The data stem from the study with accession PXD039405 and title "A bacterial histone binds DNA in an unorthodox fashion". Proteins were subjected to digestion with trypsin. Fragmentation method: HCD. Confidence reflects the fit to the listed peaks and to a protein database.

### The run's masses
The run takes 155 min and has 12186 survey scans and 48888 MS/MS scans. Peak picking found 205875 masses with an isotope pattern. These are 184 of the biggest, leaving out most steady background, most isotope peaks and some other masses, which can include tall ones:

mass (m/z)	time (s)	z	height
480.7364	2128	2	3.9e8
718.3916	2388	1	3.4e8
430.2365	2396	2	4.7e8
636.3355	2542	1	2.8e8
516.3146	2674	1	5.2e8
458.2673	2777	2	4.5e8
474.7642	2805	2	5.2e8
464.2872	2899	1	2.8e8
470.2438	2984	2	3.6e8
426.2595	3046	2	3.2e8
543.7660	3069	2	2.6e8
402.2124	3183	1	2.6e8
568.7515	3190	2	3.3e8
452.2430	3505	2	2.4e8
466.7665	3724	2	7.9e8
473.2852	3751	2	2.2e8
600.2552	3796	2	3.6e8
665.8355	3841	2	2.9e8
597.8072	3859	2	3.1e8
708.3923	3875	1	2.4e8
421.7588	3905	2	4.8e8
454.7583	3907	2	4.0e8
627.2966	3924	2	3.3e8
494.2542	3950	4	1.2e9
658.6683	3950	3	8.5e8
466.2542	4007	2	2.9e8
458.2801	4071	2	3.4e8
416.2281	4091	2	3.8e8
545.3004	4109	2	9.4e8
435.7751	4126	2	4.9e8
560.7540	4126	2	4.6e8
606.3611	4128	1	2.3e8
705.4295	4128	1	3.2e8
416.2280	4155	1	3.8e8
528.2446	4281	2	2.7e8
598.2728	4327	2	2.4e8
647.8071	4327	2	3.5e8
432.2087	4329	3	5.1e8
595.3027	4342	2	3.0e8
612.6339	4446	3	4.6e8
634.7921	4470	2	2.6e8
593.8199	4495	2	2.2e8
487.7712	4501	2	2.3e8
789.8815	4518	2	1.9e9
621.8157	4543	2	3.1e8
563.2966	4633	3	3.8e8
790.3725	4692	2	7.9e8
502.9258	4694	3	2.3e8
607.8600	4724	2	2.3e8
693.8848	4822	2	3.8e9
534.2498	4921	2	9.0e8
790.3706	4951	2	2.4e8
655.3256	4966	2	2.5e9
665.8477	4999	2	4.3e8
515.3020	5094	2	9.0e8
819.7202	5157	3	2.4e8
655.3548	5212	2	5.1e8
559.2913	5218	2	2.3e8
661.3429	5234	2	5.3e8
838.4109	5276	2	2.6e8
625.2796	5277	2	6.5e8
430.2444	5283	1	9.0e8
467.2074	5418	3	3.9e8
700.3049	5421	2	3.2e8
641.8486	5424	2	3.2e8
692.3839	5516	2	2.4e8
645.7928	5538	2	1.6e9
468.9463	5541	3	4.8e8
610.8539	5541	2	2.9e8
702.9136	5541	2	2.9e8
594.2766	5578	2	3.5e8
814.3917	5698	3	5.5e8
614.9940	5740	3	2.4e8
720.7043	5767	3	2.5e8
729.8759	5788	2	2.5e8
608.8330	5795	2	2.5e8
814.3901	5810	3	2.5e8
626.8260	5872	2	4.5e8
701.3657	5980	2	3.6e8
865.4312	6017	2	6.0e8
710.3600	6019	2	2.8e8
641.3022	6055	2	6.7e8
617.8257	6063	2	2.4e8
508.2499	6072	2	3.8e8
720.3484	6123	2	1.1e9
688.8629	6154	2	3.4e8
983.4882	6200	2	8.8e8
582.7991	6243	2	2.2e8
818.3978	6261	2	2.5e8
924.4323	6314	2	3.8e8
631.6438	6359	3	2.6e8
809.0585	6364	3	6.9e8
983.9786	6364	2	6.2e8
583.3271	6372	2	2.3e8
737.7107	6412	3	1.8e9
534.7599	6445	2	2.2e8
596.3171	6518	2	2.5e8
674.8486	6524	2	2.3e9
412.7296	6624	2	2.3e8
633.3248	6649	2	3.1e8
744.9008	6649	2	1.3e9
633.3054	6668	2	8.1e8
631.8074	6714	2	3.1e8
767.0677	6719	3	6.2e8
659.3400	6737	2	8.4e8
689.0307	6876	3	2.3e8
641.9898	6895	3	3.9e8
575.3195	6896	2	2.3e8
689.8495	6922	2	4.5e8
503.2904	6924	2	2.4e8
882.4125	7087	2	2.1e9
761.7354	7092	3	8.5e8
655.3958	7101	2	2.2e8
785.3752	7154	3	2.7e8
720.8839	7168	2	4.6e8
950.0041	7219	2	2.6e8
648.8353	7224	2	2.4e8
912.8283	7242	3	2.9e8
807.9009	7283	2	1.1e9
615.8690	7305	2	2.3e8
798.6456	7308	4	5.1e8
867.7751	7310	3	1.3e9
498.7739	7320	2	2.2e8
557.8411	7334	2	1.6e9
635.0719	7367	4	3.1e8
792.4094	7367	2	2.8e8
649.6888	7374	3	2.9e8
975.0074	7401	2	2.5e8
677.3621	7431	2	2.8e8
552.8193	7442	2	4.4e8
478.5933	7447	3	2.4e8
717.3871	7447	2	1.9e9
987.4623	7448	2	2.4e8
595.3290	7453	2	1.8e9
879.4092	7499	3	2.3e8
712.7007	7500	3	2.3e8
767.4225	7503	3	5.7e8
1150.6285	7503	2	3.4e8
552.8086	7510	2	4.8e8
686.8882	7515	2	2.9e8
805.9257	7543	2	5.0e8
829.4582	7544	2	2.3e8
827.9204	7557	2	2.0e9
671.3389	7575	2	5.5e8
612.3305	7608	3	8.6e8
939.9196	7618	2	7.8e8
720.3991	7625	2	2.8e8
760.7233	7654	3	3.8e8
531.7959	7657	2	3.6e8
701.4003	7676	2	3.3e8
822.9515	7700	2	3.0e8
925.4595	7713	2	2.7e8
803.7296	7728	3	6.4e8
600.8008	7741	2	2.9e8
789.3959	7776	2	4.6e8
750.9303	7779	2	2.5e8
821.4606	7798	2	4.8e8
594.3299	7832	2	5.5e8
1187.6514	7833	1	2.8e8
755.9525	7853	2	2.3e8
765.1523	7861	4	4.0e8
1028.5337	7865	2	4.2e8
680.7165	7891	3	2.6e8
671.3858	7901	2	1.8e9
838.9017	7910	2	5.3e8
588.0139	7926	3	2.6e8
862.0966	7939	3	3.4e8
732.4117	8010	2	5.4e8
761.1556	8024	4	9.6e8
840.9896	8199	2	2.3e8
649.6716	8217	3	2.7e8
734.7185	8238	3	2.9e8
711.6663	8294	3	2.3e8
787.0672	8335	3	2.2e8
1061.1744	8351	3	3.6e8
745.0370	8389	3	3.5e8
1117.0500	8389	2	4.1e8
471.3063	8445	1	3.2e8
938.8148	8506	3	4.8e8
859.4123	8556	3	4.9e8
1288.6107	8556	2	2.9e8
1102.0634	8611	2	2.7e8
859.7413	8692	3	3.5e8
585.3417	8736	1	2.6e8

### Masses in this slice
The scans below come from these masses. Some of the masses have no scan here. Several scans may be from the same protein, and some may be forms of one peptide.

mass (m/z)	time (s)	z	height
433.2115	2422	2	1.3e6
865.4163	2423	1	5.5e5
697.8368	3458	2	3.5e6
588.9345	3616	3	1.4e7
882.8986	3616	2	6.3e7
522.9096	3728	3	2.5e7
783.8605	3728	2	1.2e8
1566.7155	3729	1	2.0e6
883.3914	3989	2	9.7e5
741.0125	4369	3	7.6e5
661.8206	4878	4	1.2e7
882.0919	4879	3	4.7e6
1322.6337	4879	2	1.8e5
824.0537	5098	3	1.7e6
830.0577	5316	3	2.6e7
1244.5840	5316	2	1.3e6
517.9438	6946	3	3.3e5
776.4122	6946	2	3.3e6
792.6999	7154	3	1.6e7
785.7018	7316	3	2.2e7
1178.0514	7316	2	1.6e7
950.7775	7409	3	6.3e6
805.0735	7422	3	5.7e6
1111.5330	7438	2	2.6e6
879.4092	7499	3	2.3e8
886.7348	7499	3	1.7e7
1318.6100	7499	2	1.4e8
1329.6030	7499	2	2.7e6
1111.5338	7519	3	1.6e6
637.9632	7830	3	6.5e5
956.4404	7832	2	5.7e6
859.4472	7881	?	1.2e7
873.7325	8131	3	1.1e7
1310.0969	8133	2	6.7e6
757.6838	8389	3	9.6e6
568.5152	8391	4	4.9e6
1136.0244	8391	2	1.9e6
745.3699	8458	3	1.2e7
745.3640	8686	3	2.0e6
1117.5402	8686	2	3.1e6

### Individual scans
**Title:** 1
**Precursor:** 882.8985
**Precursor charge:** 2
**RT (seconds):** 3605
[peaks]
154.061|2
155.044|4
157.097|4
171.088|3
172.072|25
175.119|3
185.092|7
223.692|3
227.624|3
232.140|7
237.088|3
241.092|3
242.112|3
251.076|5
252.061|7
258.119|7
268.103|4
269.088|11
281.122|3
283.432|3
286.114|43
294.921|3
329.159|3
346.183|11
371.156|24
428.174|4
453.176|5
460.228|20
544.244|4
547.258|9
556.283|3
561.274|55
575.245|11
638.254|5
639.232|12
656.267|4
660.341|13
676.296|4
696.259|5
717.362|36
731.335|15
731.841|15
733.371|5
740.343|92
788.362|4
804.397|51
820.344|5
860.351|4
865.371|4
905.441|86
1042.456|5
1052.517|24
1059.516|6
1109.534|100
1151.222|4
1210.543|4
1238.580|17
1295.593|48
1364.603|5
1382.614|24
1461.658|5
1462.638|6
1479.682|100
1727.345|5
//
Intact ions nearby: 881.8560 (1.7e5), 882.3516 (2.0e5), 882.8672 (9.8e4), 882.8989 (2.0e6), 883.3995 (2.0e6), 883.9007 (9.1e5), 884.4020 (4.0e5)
Candidate peptides:
- NGNPSGEGFTSGVTNNGR (99%)
Peak labels: {"b2-18": 154.061, "b2-17": 155.044, "internal GV": 157.097, "b2": 172.072, "y1": 175.119, "internal PS": 185.092, "y2": 232.140, "internal PSG": 242.112, "a3": 258.119, "b3-18": 268.103, "b3-17": 269.088, "b3": 286.114, "y3-17": 329.159, "y3": 346.183, "internal PSGE": 371.156, "internal PSGEG": 428.174, "b5-17": 453.176, "y4": 460.228, "y5-17": 544.244, "y5": 561.274, "internal PSGEGF": 575.245, "b7-18": 638.254, "b7-17": 639.232, "b7": 656.267, "y6": 660.341, "b8-17": 696.259, "y7": 717.362, "y15-18^2": 731.335, "y15-18^2 13C": 731.841, "y15^2": 740.343, "y16-18^2": 788.362, "y8": 804.397, "b9": 860.351, "y9": 905.441, "y10": 1052.517, "y11": 1109.534, "y12": 1238.580, "y13": 1295.593, "y14": 1382.614, "y15-18": 1461.658, "y15": 1479.682}

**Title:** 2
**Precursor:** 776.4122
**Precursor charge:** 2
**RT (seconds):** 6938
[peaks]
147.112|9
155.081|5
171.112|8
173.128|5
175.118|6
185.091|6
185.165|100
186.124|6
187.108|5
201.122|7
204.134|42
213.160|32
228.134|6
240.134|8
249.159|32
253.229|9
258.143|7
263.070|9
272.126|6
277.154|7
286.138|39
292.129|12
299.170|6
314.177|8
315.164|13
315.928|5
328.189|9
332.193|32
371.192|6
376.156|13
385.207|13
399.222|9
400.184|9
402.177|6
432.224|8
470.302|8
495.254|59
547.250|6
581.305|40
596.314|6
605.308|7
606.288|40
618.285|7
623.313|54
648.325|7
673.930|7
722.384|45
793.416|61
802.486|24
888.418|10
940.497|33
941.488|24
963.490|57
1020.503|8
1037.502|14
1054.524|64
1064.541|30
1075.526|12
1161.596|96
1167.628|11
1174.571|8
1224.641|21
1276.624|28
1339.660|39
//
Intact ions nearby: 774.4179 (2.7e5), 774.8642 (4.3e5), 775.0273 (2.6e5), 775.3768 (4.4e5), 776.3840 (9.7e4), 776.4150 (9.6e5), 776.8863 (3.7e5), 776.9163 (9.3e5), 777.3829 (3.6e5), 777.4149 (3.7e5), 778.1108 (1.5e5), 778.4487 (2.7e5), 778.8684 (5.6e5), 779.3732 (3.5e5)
Candidate peptides:
- LVDGLNFAVQYQGK (99%)
Peak labels: {"y1": 147.112, "internal GL": 171.112, "a2": 185.165, "y2-18": 186.124, "y2-17": 187.108, "y2": 204.134, "b2": 213.160, "internal LN": 228.134, "internal VDG": 272.126, "internal DGL": 286.138, "internal QY": 292.129, "internal AVQ": 299.170, "y3-17": 315.164, "b3": 328.189, "y3": 332.193, "b4": 385.207, "internal DGLN": 400.184, "internal GLNF": 432.224, "y4": 495.254, "y5-17": 606.288, "y5": 623.313, "y6": 722.384, "y7": 793.416, "y8": 940.497, "y9-17": 1037.502, "y9": 1054.524, "y10": 1167.628, "y11": 1224.641, "y12": 1339.660}

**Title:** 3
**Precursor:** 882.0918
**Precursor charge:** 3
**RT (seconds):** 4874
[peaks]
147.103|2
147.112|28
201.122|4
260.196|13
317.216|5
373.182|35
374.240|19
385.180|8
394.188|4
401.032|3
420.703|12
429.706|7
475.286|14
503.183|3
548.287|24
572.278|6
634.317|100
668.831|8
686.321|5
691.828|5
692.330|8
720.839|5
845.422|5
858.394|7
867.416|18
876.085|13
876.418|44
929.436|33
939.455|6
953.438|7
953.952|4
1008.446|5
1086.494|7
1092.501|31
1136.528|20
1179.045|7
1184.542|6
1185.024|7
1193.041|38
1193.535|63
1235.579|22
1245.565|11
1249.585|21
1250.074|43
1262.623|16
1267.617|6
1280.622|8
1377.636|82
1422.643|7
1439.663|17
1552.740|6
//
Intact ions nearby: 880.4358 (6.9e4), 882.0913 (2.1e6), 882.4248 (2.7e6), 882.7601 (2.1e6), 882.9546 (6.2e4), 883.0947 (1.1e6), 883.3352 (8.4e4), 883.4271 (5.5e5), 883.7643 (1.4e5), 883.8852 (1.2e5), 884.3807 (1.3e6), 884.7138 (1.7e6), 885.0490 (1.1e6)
Candidate peptides:
- RTDAQNTAAYIGN[Deamidated]GDRAETYTGGLK (99%)
Peak labels: {"y1": 147.112, "y2": 260.196, "y3": 317.216, "b3": 373.182, "y4": 374.240, "b7-18^2": 385.180, "b7^2": 394.188, "b8-18^2": 420.703, "b8^2": 429.706, "y5": 475.286, "y10^2": 548.287, "b5": 572.278, "y12^2": 634.317, "b6": 686.321, "y13^2": 691.828, "y13^2 13C": 692.330, "b8": 858.394, "p-18^3": 876.085, "p-17^3": 876.418, "b9": 929.436, "b18^2": 953.438, "b10": 1092.501, "y22^2": 1136.528, "b23-17^2": 1184.542, "b23^2": 1193.041, "b23^2 13C": 1193.535, "y24-18^2": 1235.579, "b12-17": 1245.565, "b24^2": 1249.585, "b12": 1262.623, "y12": 1267.617, "b13": 1377.636, "y14-17": 1422.643, "y14": 1439.663, "y15": 1552.740}

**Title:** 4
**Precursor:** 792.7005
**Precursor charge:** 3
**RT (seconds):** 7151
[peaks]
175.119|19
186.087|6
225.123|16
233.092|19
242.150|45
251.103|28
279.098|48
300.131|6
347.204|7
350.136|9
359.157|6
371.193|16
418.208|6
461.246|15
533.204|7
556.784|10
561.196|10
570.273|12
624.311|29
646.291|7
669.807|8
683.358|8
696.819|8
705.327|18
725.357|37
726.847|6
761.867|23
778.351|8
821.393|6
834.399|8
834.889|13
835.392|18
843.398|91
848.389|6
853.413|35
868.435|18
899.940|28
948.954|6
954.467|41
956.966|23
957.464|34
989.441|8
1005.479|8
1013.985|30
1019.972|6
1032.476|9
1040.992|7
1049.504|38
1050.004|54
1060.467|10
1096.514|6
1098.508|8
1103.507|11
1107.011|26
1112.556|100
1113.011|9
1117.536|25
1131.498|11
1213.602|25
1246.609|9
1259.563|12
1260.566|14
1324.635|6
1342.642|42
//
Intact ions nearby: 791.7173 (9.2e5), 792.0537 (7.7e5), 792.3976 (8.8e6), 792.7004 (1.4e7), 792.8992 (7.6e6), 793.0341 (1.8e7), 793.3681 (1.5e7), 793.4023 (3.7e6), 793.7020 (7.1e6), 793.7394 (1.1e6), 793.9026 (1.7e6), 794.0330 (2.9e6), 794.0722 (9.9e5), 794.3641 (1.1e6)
Candidate peptides: not identified

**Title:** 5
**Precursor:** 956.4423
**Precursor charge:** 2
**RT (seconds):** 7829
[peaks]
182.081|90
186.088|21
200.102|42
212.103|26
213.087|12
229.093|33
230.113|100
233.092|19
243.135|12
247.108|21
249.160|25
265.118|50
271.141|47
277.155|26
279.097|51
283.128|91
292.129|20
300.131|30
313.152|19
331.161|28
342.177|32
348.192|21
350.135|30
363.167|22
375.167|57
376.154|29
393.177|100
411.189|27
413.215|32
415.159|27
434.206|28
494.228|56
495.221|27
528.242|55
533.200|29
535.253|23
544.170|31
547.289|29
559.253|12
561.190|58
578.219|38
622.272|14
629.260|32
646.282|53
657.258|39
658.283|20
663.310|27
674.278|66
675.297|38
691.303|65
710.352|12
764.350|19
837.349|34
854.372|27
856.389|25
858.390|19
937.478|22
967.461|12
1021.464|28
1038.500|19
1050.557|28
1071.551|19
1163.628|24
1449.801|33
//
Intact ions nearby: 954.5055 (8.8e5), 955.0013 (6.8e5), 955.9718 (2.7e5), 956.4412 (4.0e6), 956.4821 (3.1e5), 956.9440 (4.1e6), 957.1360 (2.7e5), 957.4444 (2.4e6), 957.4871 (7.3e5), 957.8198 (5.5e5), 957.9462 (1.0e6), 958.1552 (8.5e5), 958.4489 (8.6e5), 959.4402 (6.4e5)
Candidate peptides:
- YDANNIYLAAQYTQTY (99%)
Peak labels: {"y1": 182.081, "internal AN": 186.088, "internal AQ": 200.102, "internal TQ-18": 212.103, "internal NN": 229.093, "internal TQ": 230.113, "internal IY-28": 249.160, "y2-18": 265.118, "internal AAQ": 271.141, "internal IY": 277.155, "b2": 279.097, "y2": 283.128, "internal QY": 292.129, "internal ANN": 300.131, "internal TQT-18": 313.152, "internal TQT": 331.161, "internal NNI": 342.177, "internal YLA": 348.192, "b3": 350.135, "internal AQY": 363.167, "y3-18": 393.177, "y3": 411.189, "internal ANNI": 413.215, "internal DANN": 415.159, "internal AAQY": 434.206, "y4-18": 494.228, "b5-17": 561.190, "b5": 578.219, "y5-17": 658.283, "a6": 663.310, "b6-17": 674.278, "y5": 675.297, "b6": 691.303, "b7-17": 837.349, "b7": 854.372, "y7-18": 856.389, "b8": 967.461, "b9-17": 1021.464, "b9": 1038.500}

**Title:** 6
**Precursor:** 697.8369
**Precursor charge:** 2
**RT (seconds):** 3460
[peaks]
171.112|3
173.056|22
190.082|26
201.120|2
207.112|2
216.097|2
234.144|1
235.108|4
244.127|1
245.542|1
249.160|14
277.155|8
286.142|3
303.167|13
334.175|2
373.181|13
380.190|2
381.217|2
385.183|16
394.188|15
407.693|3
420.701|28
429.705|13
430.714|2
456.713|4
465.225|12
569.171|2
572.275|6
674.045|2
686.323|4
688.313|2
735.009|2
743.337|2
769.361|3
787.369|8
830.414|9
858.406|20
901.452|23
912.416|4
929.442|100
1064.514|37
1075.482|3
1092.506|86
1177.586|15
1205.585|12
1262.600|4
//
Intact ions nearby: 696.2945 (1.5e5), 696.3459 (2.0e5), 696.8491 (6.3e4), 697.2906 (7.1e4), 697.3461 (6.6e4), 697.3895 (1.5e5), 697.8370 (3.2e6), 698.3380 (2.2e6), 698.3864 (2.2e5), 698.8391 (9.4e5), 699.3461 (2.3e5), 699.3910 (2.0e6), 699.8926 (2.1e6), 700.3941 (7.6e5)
Against scan 3, this peptide measures about 1249.59 Da lighter. The peaks in common include scan 3's b5, b6, b7^2, b8, b8^2, b9, b10 and b12.
Candidate peptides:
- RTDAQNTAAYIGN (99%)
Peak labels: {"internal IG": 171.112, "y2-17": 173.056, "y2": 190.082, "internal AY-28": 207.112, "internal NT": 216.097, "internal AY": 235.108, "internal TAA": 244.127, "internal YI-28": 249.160, "internal YI": 277.155, "y3-17": 286.142, "y3": 303.167, "internal YIG": 334.175, "b3": 373.181, "b7-18^2": 385.183, "b7^2": 394.188, "b8-18^2": 420.701, "b8^2": 429.705, "b9-17^2": 456.713, "b9^2": 465.225, "b5": 572.275, "b6": 686.323, "b7-18": 769.361, "b7": 787.369, "a8": 830.414, "b8": 858.406, "a9": 901.452, "b9-17": 912.416, "b9": 929.442, "a10": 1064.514, "b10-17": 1075.482, "b10": 1092.506, "b11": 1205.585, "b12": 1262.600}

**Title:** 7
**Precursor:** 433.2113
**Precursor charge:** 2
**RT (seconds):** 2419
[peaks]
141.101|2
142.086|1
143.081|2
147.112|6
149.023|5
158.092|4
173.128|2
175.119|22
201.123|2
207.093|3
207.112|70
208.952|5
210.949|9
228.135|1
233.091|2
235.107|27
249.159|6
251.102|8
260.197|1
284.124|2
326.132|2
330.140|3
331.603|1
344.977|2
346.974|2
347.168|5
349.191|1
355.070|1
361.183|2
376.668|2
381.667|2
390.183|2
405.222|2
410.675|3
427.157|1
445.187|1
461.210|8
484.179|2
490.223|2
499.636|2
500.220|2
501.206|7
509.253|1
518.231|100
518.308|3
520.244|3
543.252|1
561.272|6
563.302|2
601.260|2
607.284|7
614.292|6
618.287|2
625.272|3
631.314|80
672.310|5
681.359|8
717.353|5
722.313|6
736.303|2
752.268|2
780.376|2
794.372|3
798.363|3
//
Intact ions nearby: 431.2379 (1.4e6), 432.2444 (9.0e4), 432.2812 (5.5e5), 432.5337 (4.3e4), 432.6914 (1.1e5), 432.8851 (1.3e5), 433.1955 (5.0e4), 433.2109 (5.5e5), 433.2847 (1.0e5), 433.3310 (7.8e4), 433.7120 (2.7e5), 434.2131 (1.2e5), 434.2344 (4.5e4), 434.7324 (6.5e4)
Candidate peptides:
- AYIGNGDR (99%)
Peak labels: {"y1-17": 158.092, "y1": 175.119, "a2": 207.112, "b2": 235.107, "y3-17": 330.140, "y3": 347.168, "y4": 461.210, "y5-18": 500.220, "y5-17": 501.206, "y5": 518.231, "y6-17": 614.292, "y6": 631.314, "y7": 794.372}

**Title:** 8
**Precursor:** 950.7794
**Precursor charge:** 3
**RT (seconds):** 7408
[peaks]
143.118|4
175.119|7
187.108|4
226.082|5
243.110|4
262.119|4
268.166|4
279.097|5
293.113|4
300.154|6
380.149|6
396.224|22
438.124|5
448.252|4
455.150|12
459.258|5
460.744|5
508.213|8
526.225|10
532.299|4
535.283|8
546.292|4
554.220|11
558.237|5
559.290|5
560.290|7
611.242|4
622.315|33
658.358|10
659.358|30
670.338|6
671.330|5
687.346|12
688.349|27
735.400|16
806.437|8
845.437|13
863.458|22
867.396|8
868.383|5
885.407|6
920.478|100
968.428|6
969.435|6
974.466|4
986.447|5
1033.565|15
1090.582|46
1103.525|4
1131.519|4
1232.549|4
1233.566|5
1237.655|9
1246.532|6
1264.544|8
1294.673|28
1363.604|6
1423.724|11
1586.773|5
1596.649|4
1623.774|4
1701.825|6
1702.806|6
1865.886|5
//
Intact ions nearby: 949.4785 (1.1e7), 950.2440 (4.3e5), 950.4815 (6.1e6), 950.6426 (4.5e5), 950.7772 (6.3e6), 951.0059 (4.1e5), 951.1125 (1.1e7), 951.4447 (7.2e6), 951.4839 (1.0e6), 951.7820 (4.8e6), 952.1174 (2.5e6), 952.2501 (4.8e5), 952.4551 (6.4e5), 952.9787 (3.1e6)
Candidate peptides:
- QNGDGVGGSITYDYEGFGIGGAISSSK[Carboxymethyl]R (75%)
Peak labels: {"y1": 175.119, "b2-17": 226.082, "b2": 243.110, "internal GFG": 262.119, "internal YD": 279.097, "internal YE": 293.113, "y3": 448.252, "b5-17": 455.150, "y9^2": 460.744, "y4": 535.283, "b6-17": 554.220, "b7-17": 611.242, "y5": 622.315, "y6": 735.400, "y7": 806.437, "y8": 863.458, "b10-18": 867.396, "b10-17": 868.383, "b10": 885.407, "y9": 920.478, "b11-17": 969.435, "y18-18^2": 974.466, "b11": 986.447, "y10": 1033.565, "y11": 1090.582, "y21-17^2": 1103.525, "y12": 1237.655, "b13-18": 1246.532, "b13": 1264.544, "y13": 1294.673, "y14": 1423.724, "y15": 1586.773, "b16-17": 1596.649}

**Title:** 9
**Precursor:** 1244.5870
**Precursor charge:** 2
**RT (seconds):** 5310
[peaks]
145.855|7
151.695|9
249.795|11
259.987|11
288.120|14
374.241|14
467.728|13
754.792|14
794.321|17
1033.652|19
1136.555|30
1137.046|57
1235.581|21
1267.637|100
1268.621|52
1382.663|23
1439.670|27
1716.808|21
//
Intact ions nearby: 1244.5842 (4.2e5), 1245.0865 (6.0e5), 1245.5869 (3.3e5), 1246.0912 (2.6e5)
Compared with scan 3, the neutral mass is about 156.09 Da lighter. Shared peaks include that scan's y4, y12 and y14.
Candidate peptides:
- TDAQNTAAYIGN[Deamidated]GDRAETYTGGLK (90%)
Peak labels: {"b3": 288.120, "y4": 374.241, "y22^2": 1136.555, "p-18^2": 1235.581, "y12": 1267.637, "y13": 1382.663, "y14": 1439.670}

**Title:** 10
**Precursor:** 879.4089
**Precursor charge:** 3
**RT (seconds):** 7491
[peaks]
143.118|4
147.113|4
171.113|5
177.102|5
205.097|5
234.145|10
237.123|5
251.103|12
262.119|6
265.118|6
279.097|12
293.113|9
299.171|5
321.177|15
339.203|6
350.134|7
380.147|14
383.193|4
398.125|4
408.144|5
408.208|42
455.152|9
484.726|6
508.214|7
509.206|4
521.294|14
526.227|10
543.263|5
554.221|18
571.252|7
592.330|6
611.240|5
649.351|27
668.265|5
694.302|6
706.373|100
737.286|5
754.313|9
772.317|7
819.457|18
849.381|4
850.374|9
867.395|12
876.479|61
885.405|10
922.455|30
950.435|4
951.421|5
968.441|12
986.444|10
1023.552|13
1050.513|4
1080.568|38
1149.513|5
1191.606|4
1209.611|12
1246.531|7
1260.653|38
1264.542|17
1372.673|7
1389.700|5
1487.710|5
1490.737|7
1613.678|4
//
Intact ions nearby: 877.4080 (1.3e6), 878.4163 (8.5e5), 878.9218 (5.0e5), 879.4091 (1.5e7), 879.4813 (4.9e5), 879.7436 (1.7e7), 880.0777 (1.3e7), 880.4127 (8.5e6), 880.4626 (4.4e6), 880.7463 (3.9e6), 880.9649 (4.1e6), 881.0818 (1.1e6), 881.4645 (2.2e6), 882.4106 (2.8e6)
Candidate peptides:
- QNGDGVGGSITYDYEGFGIGGAISSSK (99%)
Peak labels: {"internal GI-28": 143.118, "y1": 147.113, "internal GI": 171.113, "internal GF-28": 177.102, "internal GF": 205.097, "y2": 234.145, "internal TY-28": 237.123, "internal YD-28": 251.103, "internal GFG": 262.119, "internal TY": 265.118, "internal YD": 279.097, "internal YE": 293.113, "internal IGGA": 299.171, "y3": 321.177, "internal YEG": 350.134, "internal TYD": 380.147, "y4": 408.208, "b5-17": 455.152, "y5": 521.294, "b6-17": 554.221, "b6": 571.252, "y6": 592.330, "b7-17": 611.240, "y7": 649.351, "b8-17": 668.265, "y8": 706.373, "b9-18": 754.313, "b9": 772.317, "y9": 819.457, "b10-18": 867.395, "y10": 876.479, "b10": 885.405, "b11-18": 968.441, "y11": 1023.552, "y12": 1080.568, "b12": 1149.513, "y13-18": 1191.606, "y13": 1209.611, "b13-18": 1246.531, "b13": 1264.542, "y14": 1372.673, "y15": 1487.710, "b16": 1613.678}

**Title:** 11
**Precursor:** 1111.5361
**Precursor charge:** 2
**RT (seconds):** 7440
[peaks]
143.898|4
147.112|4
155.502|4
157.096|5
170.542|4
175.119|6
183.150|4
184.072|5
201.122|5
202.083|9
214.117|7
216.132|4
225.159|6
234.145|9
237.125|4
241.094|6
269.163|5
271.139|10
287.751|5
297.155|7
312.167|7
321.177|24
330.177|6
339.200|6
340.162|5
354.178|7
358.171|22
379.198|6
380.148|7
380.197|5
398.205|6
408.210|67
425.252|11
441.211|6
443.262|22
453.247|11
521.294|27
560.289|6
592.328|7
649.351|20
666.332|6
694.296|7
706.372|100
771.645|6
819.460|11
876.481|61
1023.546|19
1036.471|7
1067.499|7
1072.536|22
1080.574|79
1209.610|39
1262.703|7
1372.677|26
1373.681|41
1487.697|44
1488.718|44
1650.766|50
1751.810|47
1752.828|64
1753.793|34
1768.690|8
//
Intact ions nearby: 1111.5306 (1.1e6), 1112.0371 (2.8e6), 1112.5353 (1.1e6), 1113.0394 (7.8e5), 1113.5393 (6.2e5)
Compared with scan 10, the neutral mass is about 414.15 Da lighter. The peaks in common include that scan's y8, y9, y10, y11, y12, y13, y14 and y15. Shifted by that mass: that scan's b9 to 358.171 (b5 here).
Candidate peptides:
- GVGGSITYDYEGFGIGGAISSSK (99%)
Peak labels: {"y1": 147.112, "b2": 157.096, "internal GGS-18": 184.072, "internal SI": 201.122, "internal GGS": 202.083, "b3": 214.117, "y2-18": 216.132, "y2": 234.145, "b4": 271.139, "y3": 321.177, "a5": 330.177, "b5-18": 340.162, "b5": 358.171, "internal TYD": 380.148, "y4": 408.210, "b6-18": 453.247, "y5": 521.294, "y6": 592.328, "y7": 649.351, "y8": 706.372, "y9": 819.460, "y10": 876.481, "y11": 1023.546, "y12": 1080.574, "y13": 1209.610, "y14": 1372.677, "y14 13C": 1373.681, "y15": 1487.697, "y16": 1650.766, "y17": 1751.810, "y17 13C": 1752.828}

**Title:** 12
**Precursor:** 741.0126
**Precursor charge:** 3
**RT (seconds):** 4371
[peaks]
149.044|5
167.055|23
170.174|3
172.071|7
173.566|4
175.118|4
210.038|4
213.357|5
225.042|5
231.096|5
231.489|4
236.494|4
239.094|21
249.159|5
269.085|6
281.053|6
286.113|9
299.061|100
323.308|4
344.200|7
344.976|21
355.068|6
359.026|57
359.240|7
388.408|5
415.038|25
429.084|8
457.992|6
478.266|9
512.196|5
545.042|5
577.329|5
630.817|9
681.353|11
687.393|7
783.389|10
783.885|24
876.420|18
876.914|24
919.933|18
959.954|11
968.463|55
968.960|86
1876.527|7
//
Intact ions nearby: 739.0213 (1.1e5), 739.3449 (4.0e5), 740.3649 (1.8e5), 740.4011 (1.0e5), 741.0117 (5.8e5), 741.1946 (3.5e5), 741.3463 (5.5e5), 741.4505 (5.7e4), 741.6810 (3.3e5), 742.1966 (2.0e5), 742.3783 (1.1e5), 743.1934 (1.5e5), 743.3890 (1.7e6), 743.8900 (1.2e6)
Compared with scan 1, this peptide measures about 456.23 Da heavier. The peaks in common include that scan's b2, b3 and y1. Moved by the same mass, divided by the ion's charge: scan 1's y15^2 to 968.463 (y19^2 here).
Candidate peptides:
- NGNPSGEGFTSGVTNN[Deamidated]GRDALR (85%)
Peak labels: {"b2": 172.071, "y1": 175.118, "b3-17": 269.085, "b3": 286.113, "y6^2": 344.200, "y3": 359.240, "y12^2": 630.817, "y13^2": 681.353, "y6": 687.393, "y15^2": 783.389, "y17^2": 876.420, "y17^2 13C": 876.914, "y18^2": 919.933, "y19-17^2": 959.954, "y19^2": 968.463, "y19^2 13C": 968.960}

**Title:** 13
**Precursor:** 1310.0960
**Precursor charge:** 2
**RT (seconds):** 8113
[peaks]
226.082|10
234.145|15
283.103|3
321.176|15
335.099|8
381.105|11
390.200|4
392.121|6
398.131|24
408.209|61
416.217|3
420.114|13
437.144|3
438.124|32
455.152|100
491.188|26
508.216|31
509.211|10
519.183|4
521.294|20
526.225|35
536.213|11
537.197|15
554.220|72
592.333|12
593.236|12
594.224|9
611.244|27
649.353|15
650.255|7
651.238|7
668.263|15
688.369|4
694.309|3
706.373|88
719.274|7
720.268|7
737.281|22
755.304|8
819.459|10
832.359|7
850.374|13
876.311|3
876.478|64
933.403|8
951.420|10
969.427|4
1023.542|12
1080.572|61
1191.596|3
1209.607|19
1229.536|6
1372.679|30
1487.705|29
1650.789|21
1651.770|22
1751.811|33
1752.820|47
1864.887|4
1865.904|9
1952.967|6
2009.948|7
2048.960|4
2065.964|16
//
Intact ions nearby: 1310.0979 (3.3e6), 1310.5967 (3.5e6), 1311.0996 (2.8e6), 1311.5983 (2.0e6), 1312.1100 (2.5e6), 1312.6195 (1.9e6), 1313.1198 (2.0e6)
Compared with scan 10, the neutral mass is about 17.03 Da lighter. The peaks in common include scan 10's y8, y9, y10, y11, y12, y13, y14 and y15. Shifted by that mass: scan 10's b6 to 554.220, b9 to 755.304.
Candidate peptides:
- [Gln->pyro-Glu]-QNGDGVGGSITYDYEGFGIGGAISSSK (99%)
Peak labels: {"b2": 226.082, "y2": 234.145, "b3": 283.103, "y3": 321.176, "b4-17": 381.105, "y4-18": 390.200, "b4": 398.131, "y4": 408.209, "b5-18": 437.144, "b5-17": 438.124, "b5": 455.152, "y5": 521.294, "a6": 526.225, "b6-18": 536.213, "b6-17": 537.197, "b6": 554.220, "y6": 592.333, "b7-18": 593.236, "b7-17": 594.224, "b7": 611.244, "y7": 649.353, "b8-18": 650.255, "b8-17": 651.238, "b8": 668.263, "y8-18": 688.369, "y8": 706.373, "b9-18": 737.281, "b9": 755.304, "y9": 819.459, "b10-18": 850.374, "y10": 876.478, "b11-18": 951.420, "b11": 969.427, "y11": 1023.542, "y12": 1080.572, "y13-18": 1191.596, "y13": 1209.607, "y14": 1372.679, "y15": 1487.705, "y17": 1751.811, "y17 13C": 1752.820, "y18": 1864.887, "y21-17": 2048.960, "y21": 2065.964}

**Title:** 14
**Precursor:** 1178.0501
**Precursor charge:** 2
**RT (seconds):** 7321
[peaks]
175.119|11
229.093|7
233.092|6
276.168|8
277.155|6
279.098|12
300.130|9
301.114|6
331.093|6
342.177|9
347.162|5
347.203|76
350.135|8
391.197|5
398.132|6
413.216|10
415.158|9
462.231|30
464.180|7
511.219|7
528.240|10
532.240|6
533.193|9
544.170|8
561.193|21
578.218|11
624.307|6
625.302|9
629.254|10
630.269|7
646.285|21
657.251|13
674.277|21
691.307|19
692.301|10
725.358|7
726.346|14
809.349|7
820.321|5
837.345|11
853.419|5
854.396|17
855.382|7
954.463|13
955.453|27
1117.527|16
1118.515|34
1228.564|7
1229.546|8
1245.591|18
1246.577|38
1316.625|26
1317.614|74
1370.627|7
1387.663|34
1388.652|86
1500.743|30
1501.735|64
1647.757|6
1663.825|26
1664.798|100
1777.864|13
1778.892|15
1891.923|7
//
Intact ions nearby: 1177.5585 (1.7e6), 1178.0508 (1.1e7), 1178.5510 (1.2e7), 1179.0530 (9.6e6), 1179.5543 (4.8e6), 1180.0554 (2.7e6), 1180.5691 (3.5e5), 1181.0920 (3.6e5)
Relative to scan 5, the neutral mass is about 443.22 Da heavier. Shared peaks include that scan's b2, b3, b5 and b6. Shifted by that mass: that scan's y1 to 625.302 (y5 here), y2 to 726.346 (y6 here), y3 to 854.396 (y7 here), y5 to 1118.515 (y9 here).
Candidate peptides:
- YDANNIYLAAQYTQTYN[Deamidated]ATR (99%)
Peak labels: {"y1": 175.119, "internal NN": 229.093, "y2": 276.168, "internal IY": 277.155, "b2": 279.098, "internal ANN": 300.130, "internal DAN": 301.114, "internal NNI": 342.177, "y3": 347.203, "b3": 350.135, "internal NIY": 391.197, "internal ANNI": 413.216, "internal DANN": 415.158, "y4": 462.231, "b4": 464.180, "b5-17": 561.193, "b5": 578.218, "y5": 625.302, "b6-17": 674.277, "b6": 691.307, "y6": 726.346, "b7-17": 837.345, "y7": 854.396, "y8": 955.453, "y9": 1118.515, "y10-18": 1228.564, "y10-17": 1229.546, "y10": 1246.577, "y11": 1317.614, "y12-18": 1370.627, "y12": 1388.652, "y13": 1501.735, "y14-17": 1647.757, "y14": 1664.798, "y15": 1777.864, "y16": 1891.923}

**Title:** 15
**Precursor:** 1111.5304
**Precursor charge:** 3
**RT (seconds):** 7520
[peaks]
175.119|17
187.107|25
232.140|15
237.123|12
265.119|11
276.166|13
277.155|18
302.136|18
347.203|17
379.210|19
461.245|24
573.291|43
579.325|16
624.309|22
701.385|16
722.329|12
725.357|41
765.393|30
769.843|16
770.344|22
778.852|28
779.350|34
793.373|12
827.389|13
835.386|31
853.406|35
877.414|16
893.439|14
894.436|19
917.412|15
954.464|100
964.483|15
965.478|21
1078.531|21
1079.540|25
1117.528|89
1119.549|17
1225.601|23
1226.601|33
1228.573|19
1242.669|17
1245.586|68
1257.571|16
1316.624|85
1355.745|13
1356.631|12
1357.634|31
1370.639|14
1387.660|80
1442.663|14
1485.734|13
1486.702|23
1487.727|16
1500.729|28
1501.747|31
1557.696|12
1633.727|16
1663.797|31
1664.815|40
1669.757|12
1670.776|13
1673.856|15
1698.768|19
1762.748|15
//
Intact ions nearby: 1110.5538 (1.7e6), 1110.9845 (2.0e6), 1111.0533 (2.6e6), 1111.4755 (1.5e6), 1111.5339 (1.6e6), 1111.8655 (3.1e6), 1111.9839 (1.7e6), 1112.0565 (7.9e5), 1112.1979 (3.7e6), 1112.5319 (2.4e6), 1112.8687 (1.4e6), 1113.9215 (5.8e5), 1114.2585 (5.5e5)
Relative to scan 14, the neutral mass is about 977.48 Da heavier. Recurring here: scan 14's y1, y2 and y3.
Candidate peptides:
- AETYTGGLK[Carboxymethyl]YDANNIYLAAQYTQTYNATR (70%)
Peak labels: {"y1": 175.119, "internal TY-28": 237.123, "internal TY": 265.119, "y2": 276.166, "internal IY": 277.155, "b3": 302.136, "y3": 347.203, "y4": 461.245, "y5": 624.309, "y6": 725.357, "b14-18^2": 769.843, "b14-18^2 13C": 770.344, "b14^2": 778.852, "b14^2 13C": 779.350, "b8": 793.373, "b15^2": 835.386, "y7": 853.406, "y8": 954.464, "y9": 1117.528, "y10-17": 1228.573, "y10": 1245.586, "b11": 1257.571, "y11": 1316.624, "y12-17": 1370.639, "y12": 1387.660, "y13": 1500.729, "y14": 1663.797, "b15": 1669.757}

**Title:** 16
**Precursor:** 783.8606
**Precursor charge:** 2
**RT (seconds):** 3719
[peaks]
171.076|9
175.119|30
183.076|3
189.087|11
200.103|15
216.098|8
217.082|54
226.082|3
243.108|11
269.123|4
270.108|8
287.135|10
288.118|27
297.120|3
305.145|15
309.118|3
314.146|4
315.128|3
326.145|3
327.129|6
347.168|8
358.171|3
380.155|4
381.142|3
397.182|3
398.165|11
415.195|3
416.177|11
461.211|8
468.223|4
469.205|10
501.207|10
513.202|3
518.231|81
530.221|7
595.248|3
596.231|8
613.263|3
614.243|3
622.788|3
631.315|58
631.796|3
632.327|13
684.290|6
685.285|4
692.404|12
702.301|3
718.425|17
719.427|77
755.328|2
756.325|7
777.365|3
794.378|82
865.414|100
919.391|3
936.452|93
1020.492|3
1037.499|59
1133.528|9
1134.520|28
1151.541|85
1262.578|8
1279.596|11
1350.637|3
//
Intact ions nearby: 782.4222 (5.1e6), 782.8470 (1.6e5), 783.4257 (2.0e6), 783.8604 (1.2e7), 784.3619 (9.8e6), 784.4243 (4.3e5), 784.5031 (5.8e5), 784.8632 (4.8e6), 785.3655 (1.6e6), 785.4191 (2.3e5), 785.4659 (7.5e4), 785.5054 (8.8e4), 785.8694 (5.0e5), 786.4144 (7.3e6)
Against scan 7, this peptide measures about 701.30 Da heavier. The peaks in common include that scan's y1, y3, y4, y5, y6 and y7.
Candidate peptides:
- TDAQNTAAYIGNGDR (99%)
Peak labels: {"y1": 175.119, "a2": 189.087, "internal AQ": 200.103, "internal NT": 216.098, "b2": 217.082, "internal QN": 243.108, "internal NTA-18": 269.123, "b3-18": 270.108, "internal NTA": 287.135, "b3": 288.118, "internal AQN": 314.146, "internal DAQ": 315.128, "y3": 347.168, "internal NTAA": 358.171, "b4-18": 398.165, "internal AQNT": 415.195, "b4": 416.177, "y4": 461.211, "y5-17": 501.207, "y5": 518.231, "b5": 530.221, "b6-17": 614.243, "y6": 631.315, "y12-17^2": 631.796, "b7-18": 684.290, "b7": 702.301, "b8-18": 755.328, "y7": 794.378, "y8": 865.414, "y9": 936.452, "y10": 1037.499, "y11-18": 1133.528, "y11-17": 1134.520, "y11": 1151.541, "y12-17": 1262.578, "y12": 1279.596, "y13": 1350.637}

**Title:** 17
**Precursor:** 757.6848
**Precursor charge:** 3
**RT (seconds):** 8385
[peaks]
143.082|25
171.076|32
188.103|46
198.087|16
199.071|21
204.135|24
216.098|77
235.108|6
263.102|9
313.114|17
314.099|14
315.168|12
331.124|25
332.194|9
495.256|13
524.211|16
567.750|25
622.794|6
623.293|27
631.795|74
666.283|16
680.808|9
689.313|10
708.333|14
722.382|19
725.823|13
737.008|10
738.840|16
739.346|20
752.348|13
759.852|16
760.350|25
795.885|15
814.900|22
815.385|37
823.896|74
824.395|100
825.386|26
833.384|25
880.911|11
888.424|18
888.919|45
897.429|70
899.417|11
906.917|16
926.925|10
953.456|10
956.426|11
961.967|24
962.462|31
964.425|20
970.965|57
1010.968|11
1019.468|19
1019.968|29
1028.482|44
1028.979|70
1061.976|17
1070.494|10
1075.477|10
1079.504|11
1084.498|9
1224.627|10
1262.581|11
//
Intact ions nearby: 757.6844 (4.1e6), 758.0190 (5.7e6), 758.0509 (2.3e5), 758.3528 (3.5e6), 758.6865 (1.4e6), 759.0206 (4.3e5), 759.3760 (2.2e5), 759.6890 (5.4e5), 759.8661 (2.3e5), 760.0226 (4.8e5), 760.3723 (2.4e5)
Compared with scan 2, this peptide measures about 719.22 Da heavier. Recurring here: scan 2's y2, y3, y4, y6 and y11.
Candidate peptides:
- NTDFFGLVDGLNFAVQYQGK and a potassium ion in place of a proton (+37.956 Da), position not fixed by the fragments (90%)
Peak labels: {"a2": 188.103, "b2-18": 198.087, "b2-17": 199.071, "y2": 204.135, "b2": 216.098, "internal DF-28": 235.108, "internal DF": 263.102, "b3-18": 313.114, "b3-17": 314.099, "y3-17": 315.168, "b3": 331.124, "y3": 332.194, "y4": 495.256, "y12-17^2": 680.808, "y12^2": 689.313, "y6": 722.382, "y13^2": 738.840, "y13^2 13C": 739.346, "y15-18^2": 814.900, "y15-17^2": 815.385, "y15^2": 823.896, "y15^2 13C": 824.395, "y16-18^2": 888.424, "y16-17^2": 888.919, "y16^2": 897.429, "y17-18^2": 961.967, "y17-17^2": 962.462, "y17^2": 970.965, "y18-18^2": 1019.468, "y18-17^2": 1019.968, "y18^2": 1028.482, "y18^2 13C": 1028.979, "y19-17^2": 1070.494, "y11": 1224.627}

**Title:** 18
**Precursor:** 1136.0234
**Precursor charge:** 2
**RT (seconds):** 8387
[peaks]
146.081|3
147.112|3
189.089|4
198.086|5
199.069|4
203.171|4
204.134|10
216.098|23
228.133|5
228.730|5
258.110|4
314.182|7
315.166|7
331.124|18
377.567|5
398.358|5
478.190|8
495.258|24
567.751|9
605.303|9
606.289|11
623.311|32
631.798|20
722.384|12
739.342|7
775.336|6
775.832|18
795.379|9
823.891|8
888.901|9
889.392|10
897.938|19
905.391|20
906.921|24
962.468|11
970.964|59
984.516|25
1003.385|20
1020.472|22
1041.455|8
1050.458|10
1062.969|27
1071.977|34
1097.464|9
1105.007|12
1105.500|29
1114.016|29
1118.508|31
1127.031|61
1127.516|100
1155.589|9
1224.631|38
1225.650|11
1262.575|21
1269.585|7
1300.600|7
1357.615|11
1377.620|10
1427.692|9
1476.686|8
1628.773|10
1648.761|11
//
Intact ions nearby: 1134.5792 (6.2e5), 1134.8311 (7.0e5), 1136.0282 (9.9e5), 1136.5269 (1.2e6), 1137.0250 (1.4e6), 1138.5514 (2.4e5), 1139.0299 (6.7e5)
The same neutral mass as scan 17, in a different charge state and at about the same time. A modification may sit on another residue here, which would move the fragments between the two sites. The peaks in common include scan 17's b2, b3, y2, y4, y6, y11, y15^2 and y17^2.
Candidate peptides:
- NTDFFGLVDGLNFAVQYQGK + a calcium ion in place of two protons (+37.947 Da) (site open) (90%)
Peak labels: {"y1": 147.112, "b2-18": 198.086, "b2-17": 199.069, "y2": 204.134, "b2": 216.098, "internal LN": 228.133, "y3-18": 314.182, "y3-17": 315.166, "b3": 331.124, "b4": 478.190, "y4": 495.258, "y5-17": 606.289, "y5": 623.311, "y6": 722.384, "b7": 795.379, "y15^2": 823.891, "y16-17^2": 888.901, "y17-17^2": 962.468, "y17^2": 970.964, "p-18^2": 1127.031, "p-17^2": 1127.516, "y11": 1224.631, "y12": 1377.620, "y13": 1476.686, "y15-18": 1628.773, "b15": 1648.761}

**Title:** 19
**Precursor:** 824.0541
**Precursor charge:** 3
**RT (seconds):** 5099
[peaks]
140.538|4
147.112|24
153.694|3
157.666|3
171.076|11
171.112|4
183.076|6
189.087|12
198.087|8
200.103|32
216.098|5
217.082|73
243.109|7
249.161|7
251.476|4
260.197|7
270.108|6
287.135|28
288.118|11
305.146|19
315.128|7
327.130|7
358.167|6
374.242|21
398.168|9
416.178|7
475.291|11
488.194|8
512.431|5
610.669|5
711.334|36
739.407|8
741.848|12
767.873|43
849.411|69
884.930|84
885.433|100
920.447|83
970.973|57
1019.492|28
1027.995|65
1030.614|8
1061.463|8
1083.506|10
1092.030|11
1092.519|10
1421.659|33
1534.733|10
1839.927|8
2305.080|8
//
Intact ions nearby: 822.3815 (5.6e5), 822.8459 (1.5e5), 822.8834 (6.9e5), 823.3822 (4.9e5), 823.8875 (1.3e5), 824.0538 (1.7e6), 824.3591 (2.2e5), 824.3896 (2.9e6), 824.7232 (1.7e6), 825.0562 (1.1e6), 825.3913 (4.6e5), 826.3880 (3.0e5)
Compared with scan 9, this peptide measures about 18.02 Da lighter. Shared peaks include scan 9's b3 and y4. Shifted by that mass: scan 9's y14 to 1421.659.
Candidate peptides:
- TDAQNTAAYIGN[Ammonia-loss]GDRAETYTGGLK (65%)
Peak labels: {"y1": 147.112, "internal IG": 171.112, "a2": 189.087, "internal NT-18": 198.087, "internal AQ": 200.103, "internal NT": 216.098, "b2": 217.082, "internal QN": 243.109, "y2": 260.197, "b3-18": 270.108, "internal NTA": 287.135, "b3": 288.118, "internal DAQ": 315.128, "y4": 374.242, "b4-18": 398.168, "b4": 416.178, "y5": 475.291, "y14^2": 711.334, "y7": 739.407, "y15^2": 767.873, "y16^2": 849.411, "y17^2": 884.930, "y17^2 13C": 885.433, "y18^2": 920.447, "y19^2": 970.973, "y20-17^2": 1019.492, "y20^2": 1027.995, "y21-17^2": 1083.506, "y21^2": 1092.030, "y14": 1421.659, "y15": 1534.733}

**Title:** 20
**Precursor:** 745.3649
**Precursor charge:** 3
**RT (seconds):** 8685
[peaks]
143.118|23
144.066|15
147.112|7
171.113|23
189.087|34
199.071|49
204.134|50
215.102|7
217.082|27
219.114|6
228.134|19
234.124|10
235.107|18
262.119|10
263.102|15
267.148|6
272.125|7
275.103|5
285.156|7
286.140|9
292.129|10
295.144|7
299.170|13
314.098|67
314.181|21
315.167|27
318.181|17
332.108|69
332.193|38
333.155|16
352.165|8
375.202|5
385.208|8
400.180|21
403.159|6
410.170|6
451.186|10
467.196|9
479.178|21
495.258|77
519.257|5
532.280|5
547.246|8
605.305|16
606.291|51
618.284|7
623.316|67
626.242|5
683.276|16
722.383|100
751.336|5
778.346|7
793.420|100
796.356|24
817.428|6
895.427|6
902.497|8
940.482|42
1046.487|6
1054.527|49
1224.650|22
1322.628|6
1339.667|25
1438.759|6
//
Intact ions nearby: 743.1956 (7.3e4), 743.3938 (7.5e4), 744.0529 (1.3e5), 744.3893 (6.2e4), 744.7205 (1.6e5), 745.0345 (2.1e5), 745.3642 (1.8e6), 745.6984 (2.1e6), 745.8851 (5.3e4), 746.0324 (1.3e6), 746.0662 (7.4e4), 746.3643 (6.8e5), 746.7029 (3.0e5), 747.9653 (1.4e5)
Relative to scan 18, the neutral mass is about 36.96 Da lighter. The peaks in common include that scan's y1, y2, y4, y5, y6 and y11.
Candidate peptides:
- N[Deamidated]TDFFGLVDGLNFAVQYQGK (98%)
Peak labels: {"internal GL-28": 143.118, "y1": 147.112, "internal GL": 171.113, "a2": 189.087, "b2-18": 199.071, "y2": 204.134, "internal VD": 215.102, "b2": 217.082, "internal FA": 219.114, "internal LN": 228.134, "internal NF-28": 234.124, "internal DF-28": 235.107, "internal NF": 262.119, "internal DF": 263.102, "internal FF-28": 267.148, "internal VDG": 272.125, "internal GLN": 285.156, "internal DGL": 286.140, "internal QY": 292.129, "internal FF": 295.144, "internal AVQ": 299.170, "b3-18": 314.098, "y3-18": 314.181, "y3-17": 315.167, "internal FGL": 318.181, "b3": 332.108, "y3": 332.193, "internal NFA": 333.155, "internal FFG": 352.165, "internal LNF": 375.202, "internal GLVD": 385.208, "internal DGLN": 400.180, "internal DFF": 410.170, "a4": 451.186, "internal DFFG": 467.196, "b4": 479.178, "y4": 495.258, "y9-17^2": 519.257, "y5-17": 606.291, "y5": 623.316, "b5": 626.242, "b6": 683.276, "y6": 722.383, "b7-18": 778.346, "y7": 793.420, "b7": 796.356, "b8": 895.427, "y8": 940.482, "y9": 1054.527, "y11": 1224.650, "y12-17": 1322.628, "y12": 1339.667}

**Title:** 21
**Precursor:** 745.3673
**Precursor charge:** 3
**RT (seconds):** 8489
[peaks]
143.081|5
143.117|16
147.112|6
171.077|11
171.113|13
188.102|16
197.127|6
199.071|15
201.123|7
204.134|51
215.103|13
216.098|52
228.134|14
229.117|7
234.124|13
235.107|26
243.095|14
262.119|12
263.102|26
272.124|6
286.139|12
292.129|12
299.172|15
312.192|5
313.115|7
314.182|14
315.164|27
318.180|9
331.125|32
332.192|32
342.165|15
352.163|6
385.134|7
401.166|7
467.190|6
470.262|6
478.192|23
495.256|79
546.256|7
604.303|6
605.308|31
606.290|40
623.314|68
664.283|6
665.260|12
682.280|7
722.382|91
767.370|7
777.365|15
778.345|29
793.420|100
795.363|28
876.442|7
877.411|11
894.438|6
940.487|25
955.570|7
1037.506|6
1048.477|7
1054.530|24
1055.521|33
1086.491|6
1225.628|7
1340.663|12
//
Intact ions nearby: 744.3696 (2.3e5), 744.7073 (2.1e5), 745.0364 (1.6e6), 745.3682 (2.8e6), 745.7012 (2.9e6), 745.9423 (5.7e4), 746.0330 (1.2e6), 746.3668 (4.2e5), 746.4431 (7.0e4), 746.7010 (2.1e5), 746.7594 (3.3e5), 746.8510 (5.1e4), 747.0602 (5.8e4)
Same precursor as scan 20, but 3 min earlier. A modification may sit on another residue here, which would move the fragments between the two sites. The peaks in common include that scan's y1, y2, y3, y4, y5, y6, y7 and y8.
Candidate peptides:
- NTDFFGLVDGLN[Deamidated]FAVQYQGK (55%)
- NTDFFGLVDGLNFAVQYQGK with an M+1 precursor (35%)
Peak labels for the leading candidate: {"internal GL-28": 143.117, "y1": 147.112, "internal GL": 171.113, "a2": 188.102, "b2-17": 199.071, "internal LN[Deamidated]-28": 201.123, "y2": 204.134, "internal VD": 215.103, "b2": 216.098, "internal VQ": 228.134, "internal LN[Deamidated]": 229.117, "internal DF-28": 235.107, "internal DF": 263.102, "internal VDG": 272.124, "internal DGL": 286.139, "internal QY": 292.129, "internal AVQ": 299.172, "b3-18": 313.115, "y3-18": 314.182, "y3-17": 315.164, "internal FGL": 318.180, "b3": 331.125, "y3": 332.192, "internal FFG": 352.163, "internal DGLN[Deamidated]": 401.166, "internal DFFG": 467.190, "b4": 478.192, "y4": 495.256, "y5-17": 606.290, "y5": 623.314, "b6-17": 665.260, "b6": 682.280, "y6": 722.382, "a7": 767.370, "b7-17": 778.345, "y7": 793.420, "b7": 795.363, "b8-17": 877.411, "b8": 894.438, "y8": 940.487, "b10-18": 1048.477, "y9": 1055.521, "y11": 1225.628}

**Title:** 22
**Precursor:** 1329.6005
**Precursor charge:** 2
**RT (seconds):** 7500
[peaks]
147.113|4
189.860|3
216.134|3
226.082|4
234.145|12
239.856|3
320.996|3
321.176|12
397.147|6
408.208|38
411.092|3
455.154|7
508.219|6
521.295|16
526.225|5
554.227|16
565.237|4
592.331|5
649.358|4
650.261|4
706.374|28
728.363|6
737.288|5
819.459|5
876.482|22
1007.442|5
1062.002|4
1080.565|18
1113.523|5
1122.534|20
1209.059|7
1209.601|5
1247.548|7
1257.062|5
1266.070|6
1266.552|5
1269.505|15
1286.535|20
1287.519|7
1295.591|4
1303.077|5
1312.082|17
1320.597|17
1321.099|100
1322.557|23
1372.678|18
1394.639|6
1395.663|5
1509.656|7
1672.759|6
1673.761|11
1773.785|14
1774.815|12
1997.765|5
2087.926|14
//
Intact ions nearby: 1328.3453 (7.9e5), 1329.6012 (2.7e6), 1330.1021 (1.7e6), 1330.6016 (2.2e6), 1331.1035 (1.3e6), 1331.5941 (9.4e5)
Against scan 10, the neutral mass is about 21.98 Da heavier. The peaks in common include that scan's y6, y7, y8, y9, y10, y12, y13 and y14. Shifted by that mass: scan 10's b13 to 1286.535.
Candidate peptides:
- QNGDGVGGSITYDYEGFGIGGAISSSK + a sodium ion in place of a proton (+21.982 Da) (site open) (90%)
Peak labels: {"y1": 147.113, "y2-18": 216.134, "b2-17": 226.082, "y2": 234.145, "y3": 321.176, "b4-18": 397.147, "y4": 408.208, "b5-17": 455.154, "y5": 521.295, "b6-17": 554.227, "y6": 592.331, "y7": 649.358, "y8": 706.374, "y9": 819.459, "y10": 876.482, "y20-17^2": 1007.442, "y12": 1080.565, "y23-18^2": 1113.523, "y23^2": 1122.534, "y13": 1209.601, "y26-17^2": 1257.062, "b13-17": 1269.505, "b13": 1286.535, "p-18^2": 1320.597, "p-17^2": 1321.099, "y14": 1372.678, "y15": 1509.656, "y16": 1672.759, "y16 13C": 1673.761, "y17": 1773.785, "y21": 2087.926}

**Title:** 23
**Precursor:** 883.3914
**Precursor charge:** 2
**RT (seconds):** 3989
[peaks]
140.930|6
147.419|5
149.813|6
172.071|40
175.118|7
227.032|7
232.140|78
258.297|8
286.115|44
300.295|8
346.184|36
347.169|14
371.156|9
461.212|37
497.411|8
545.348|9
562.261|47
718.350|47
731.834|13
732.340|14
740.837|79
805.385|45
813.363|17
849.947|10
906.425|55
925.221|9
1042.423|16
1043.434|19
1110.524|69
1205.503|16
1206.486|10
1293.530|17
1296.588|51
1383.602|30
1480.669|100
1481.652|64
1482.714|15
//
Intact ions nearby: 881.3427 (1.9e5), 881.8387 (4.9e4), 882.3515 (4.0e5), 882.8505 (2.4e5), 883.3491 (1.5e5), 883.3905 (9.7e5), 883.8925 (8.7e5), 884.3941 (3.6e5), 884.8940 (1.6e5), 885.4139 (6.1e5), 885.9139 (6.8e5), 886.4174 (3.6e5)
Against scan 1, this peptide measures about 0.99 Da heavier. Shared peaks include scan 1's b2, b3, y1 and y2. Shifted by that mass: that scan's y3 to 347.169, y4 to 461.212, y5 to 562.261, y7 to 718.350, y8 to 805.385.
Candidate peptides:
- NGNPSGEGFTSGVTNN[Deamidated]GR (95%)
Peak labels: {"b2": 172.071, "y1": 175.118, "y2": 232.140, "b3": 286.115, "y3": 347.169, "internal PSGE": 371.156, "y4": 461.212, "y5": 562.261, "y7": 718.350, "y15-18^2": 731.834, "y15-18^2 13C": 732.340, "y15^2": 740.837, "y8": 805.385, "y9": 906.425, "y11": 1110.524, "y13": 1296.588, "y14": 1383.602, "y15": 1480.669}

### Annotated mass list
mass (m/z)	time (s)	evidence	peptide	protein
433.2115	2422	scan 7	AYIGNGDR	ompC
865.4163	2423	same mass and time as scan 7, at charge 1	AYIGNGDR	ompC
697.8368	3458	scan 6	RTDAQNTAAYIGN	ompC
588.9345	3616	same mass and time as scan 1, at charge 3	NGNPSGEGFTSGVTNNGR	ompC
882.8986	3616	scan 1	NGNPSGEGFTSGVTNNGR	ompC
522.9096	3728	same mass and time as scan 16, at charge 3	TDAQNTAAYIGNGDR	ompC
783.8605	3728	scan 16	TDAQNTAAYIGNGDR	ompC
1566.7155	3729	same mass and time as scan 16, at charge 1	TDAQNTAAYIGNGDR	ompC
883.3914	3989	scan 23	NGNPSGEGFTSGVTNN[Deamidated]GR	ompC
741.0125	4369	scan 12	NGNPSGEGFTSGVTNN[Deamidated]GRDALR	ompC
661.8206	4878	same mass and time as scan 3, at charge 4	RTDAQNTAAYIGN[Deamidated]GDRAETYTGGLK	ompC
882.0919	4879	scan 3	RTDAQNTAAYIGN[Deamidated]GDRAETYTGGLK	ompC
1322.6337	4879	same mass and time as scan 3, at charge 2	RTDAQNTAAYIGN[Deamidated]GDRAETYTGGLK	ompC
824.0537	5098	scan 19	TDAQNTAAYIGN[Ammonia-loss]GDRAETYTGGLK (uncertain)	ompC, if the peptide is right
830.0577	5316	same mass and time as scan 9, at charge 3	TDAQNTAAYIGN[Deamidated]GDRAETYTGGLK	ompC
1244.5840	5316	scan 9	TDAQNTAAYIGN[Deamidated]GDRAETYTGGLK	ompC
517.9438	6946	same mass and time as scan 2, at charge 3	LVDGLNFAVQYQGK	ompC
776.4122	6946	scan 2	LVDGLNFAVQYQGK	ompC
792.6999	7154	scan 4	not assigned	-
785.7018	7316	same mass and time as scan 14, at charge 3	YDANNIYLAAQYTQTYN[Deamidated]ATR	ompC
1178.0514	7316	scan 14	YDANNIYLAAQYTQTYN[Deamidated]ATR	ompC
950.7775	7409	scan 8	QNGDGVGGSITYDYEGFGIGGAISSSK[Carboxymethyl]R (uncertain)	ompC, if the peptide is right
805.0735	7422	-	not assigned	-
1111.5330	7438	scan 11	GVGGSITYDYEGFGIGGAISSSK	ompC
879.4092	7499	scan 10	QNGDGVGGSITYDYEGFGIGGAISSSK	ompC
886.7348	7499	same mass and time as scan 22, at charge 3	QNGDGVGGSITYDYEGFGIGGAISSSK + a sodium ion in place of a proton (+21.982 Da) (site open)	ompC
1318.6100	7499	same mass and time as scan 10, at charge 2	QNGDGVGGSITYDYEGFGIGGAISSSK	ompC
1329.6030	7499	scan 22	QNGDGVGGSITYDYEGFGIGGAISSSK + a sodium ion in place of a proton (+21.982 Da) (site open)	ompC
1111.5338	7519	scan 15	AETYTGGLK[Carboxymethyl]YDANNIYLAAQYTQTYNATR (uncertain)	ompC, if the peptide is right
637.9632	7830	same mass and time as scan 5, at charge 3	YDANNIYLAAQYTQTY	ompC
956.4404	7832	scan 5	YDANNIYLAAQYTQTY	ompC
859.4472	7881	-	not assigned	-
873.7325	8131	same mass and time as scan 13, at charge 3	[Gln->pyro-Glu]-QNGDGVGGSITYDYEGFGIGGAISSSK	ompC
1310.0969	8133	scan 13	[Gln->pyro-Glu]-QNGDGVGGSITYDYEGFGIGGAISSSK	ompC
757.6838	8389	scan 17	NTDFFGLVDGLNFAVQYQGK, carrying a potassium ion in place of a proton (+37.956 Da) at an undetermined site	ompC
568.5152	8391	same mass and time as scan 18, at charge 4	NTDFFGLVDGLNFAVQYQGK with a calcium ion in place of two protons (+37.947 Da) (unlocalised)	ompC
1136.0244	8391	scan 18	NTDFFGLVDGLNFAVQYQGK with a calcium ion in place of two protons (+37.947 Da); the site is not settled	ompC
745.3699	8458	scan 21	NTDFFGLVDGLN[Deamidated]FAVQYQGK (uncertain)	ompC
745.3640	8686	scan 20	N[Deamidated]TDFFGLVDGLNFAVQYQGK	ompC
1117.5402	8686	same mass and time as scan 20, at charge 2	N[Deamidated]TDFFGLVDGLNFAVQYQGK	ompC

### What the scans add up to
- Scans 1, 2, 3, 5, 6, 7, 9, 10, 11, 12, 13, 14, 16, 17, 18, 20, 21, 22 and 23: 13 peptides of Outer membrane porin C (ompC, P06996, Escherichia coli). These scans cover residues 154-267 of its 367 residues. Scans 8, 15 and 19 may belong here too.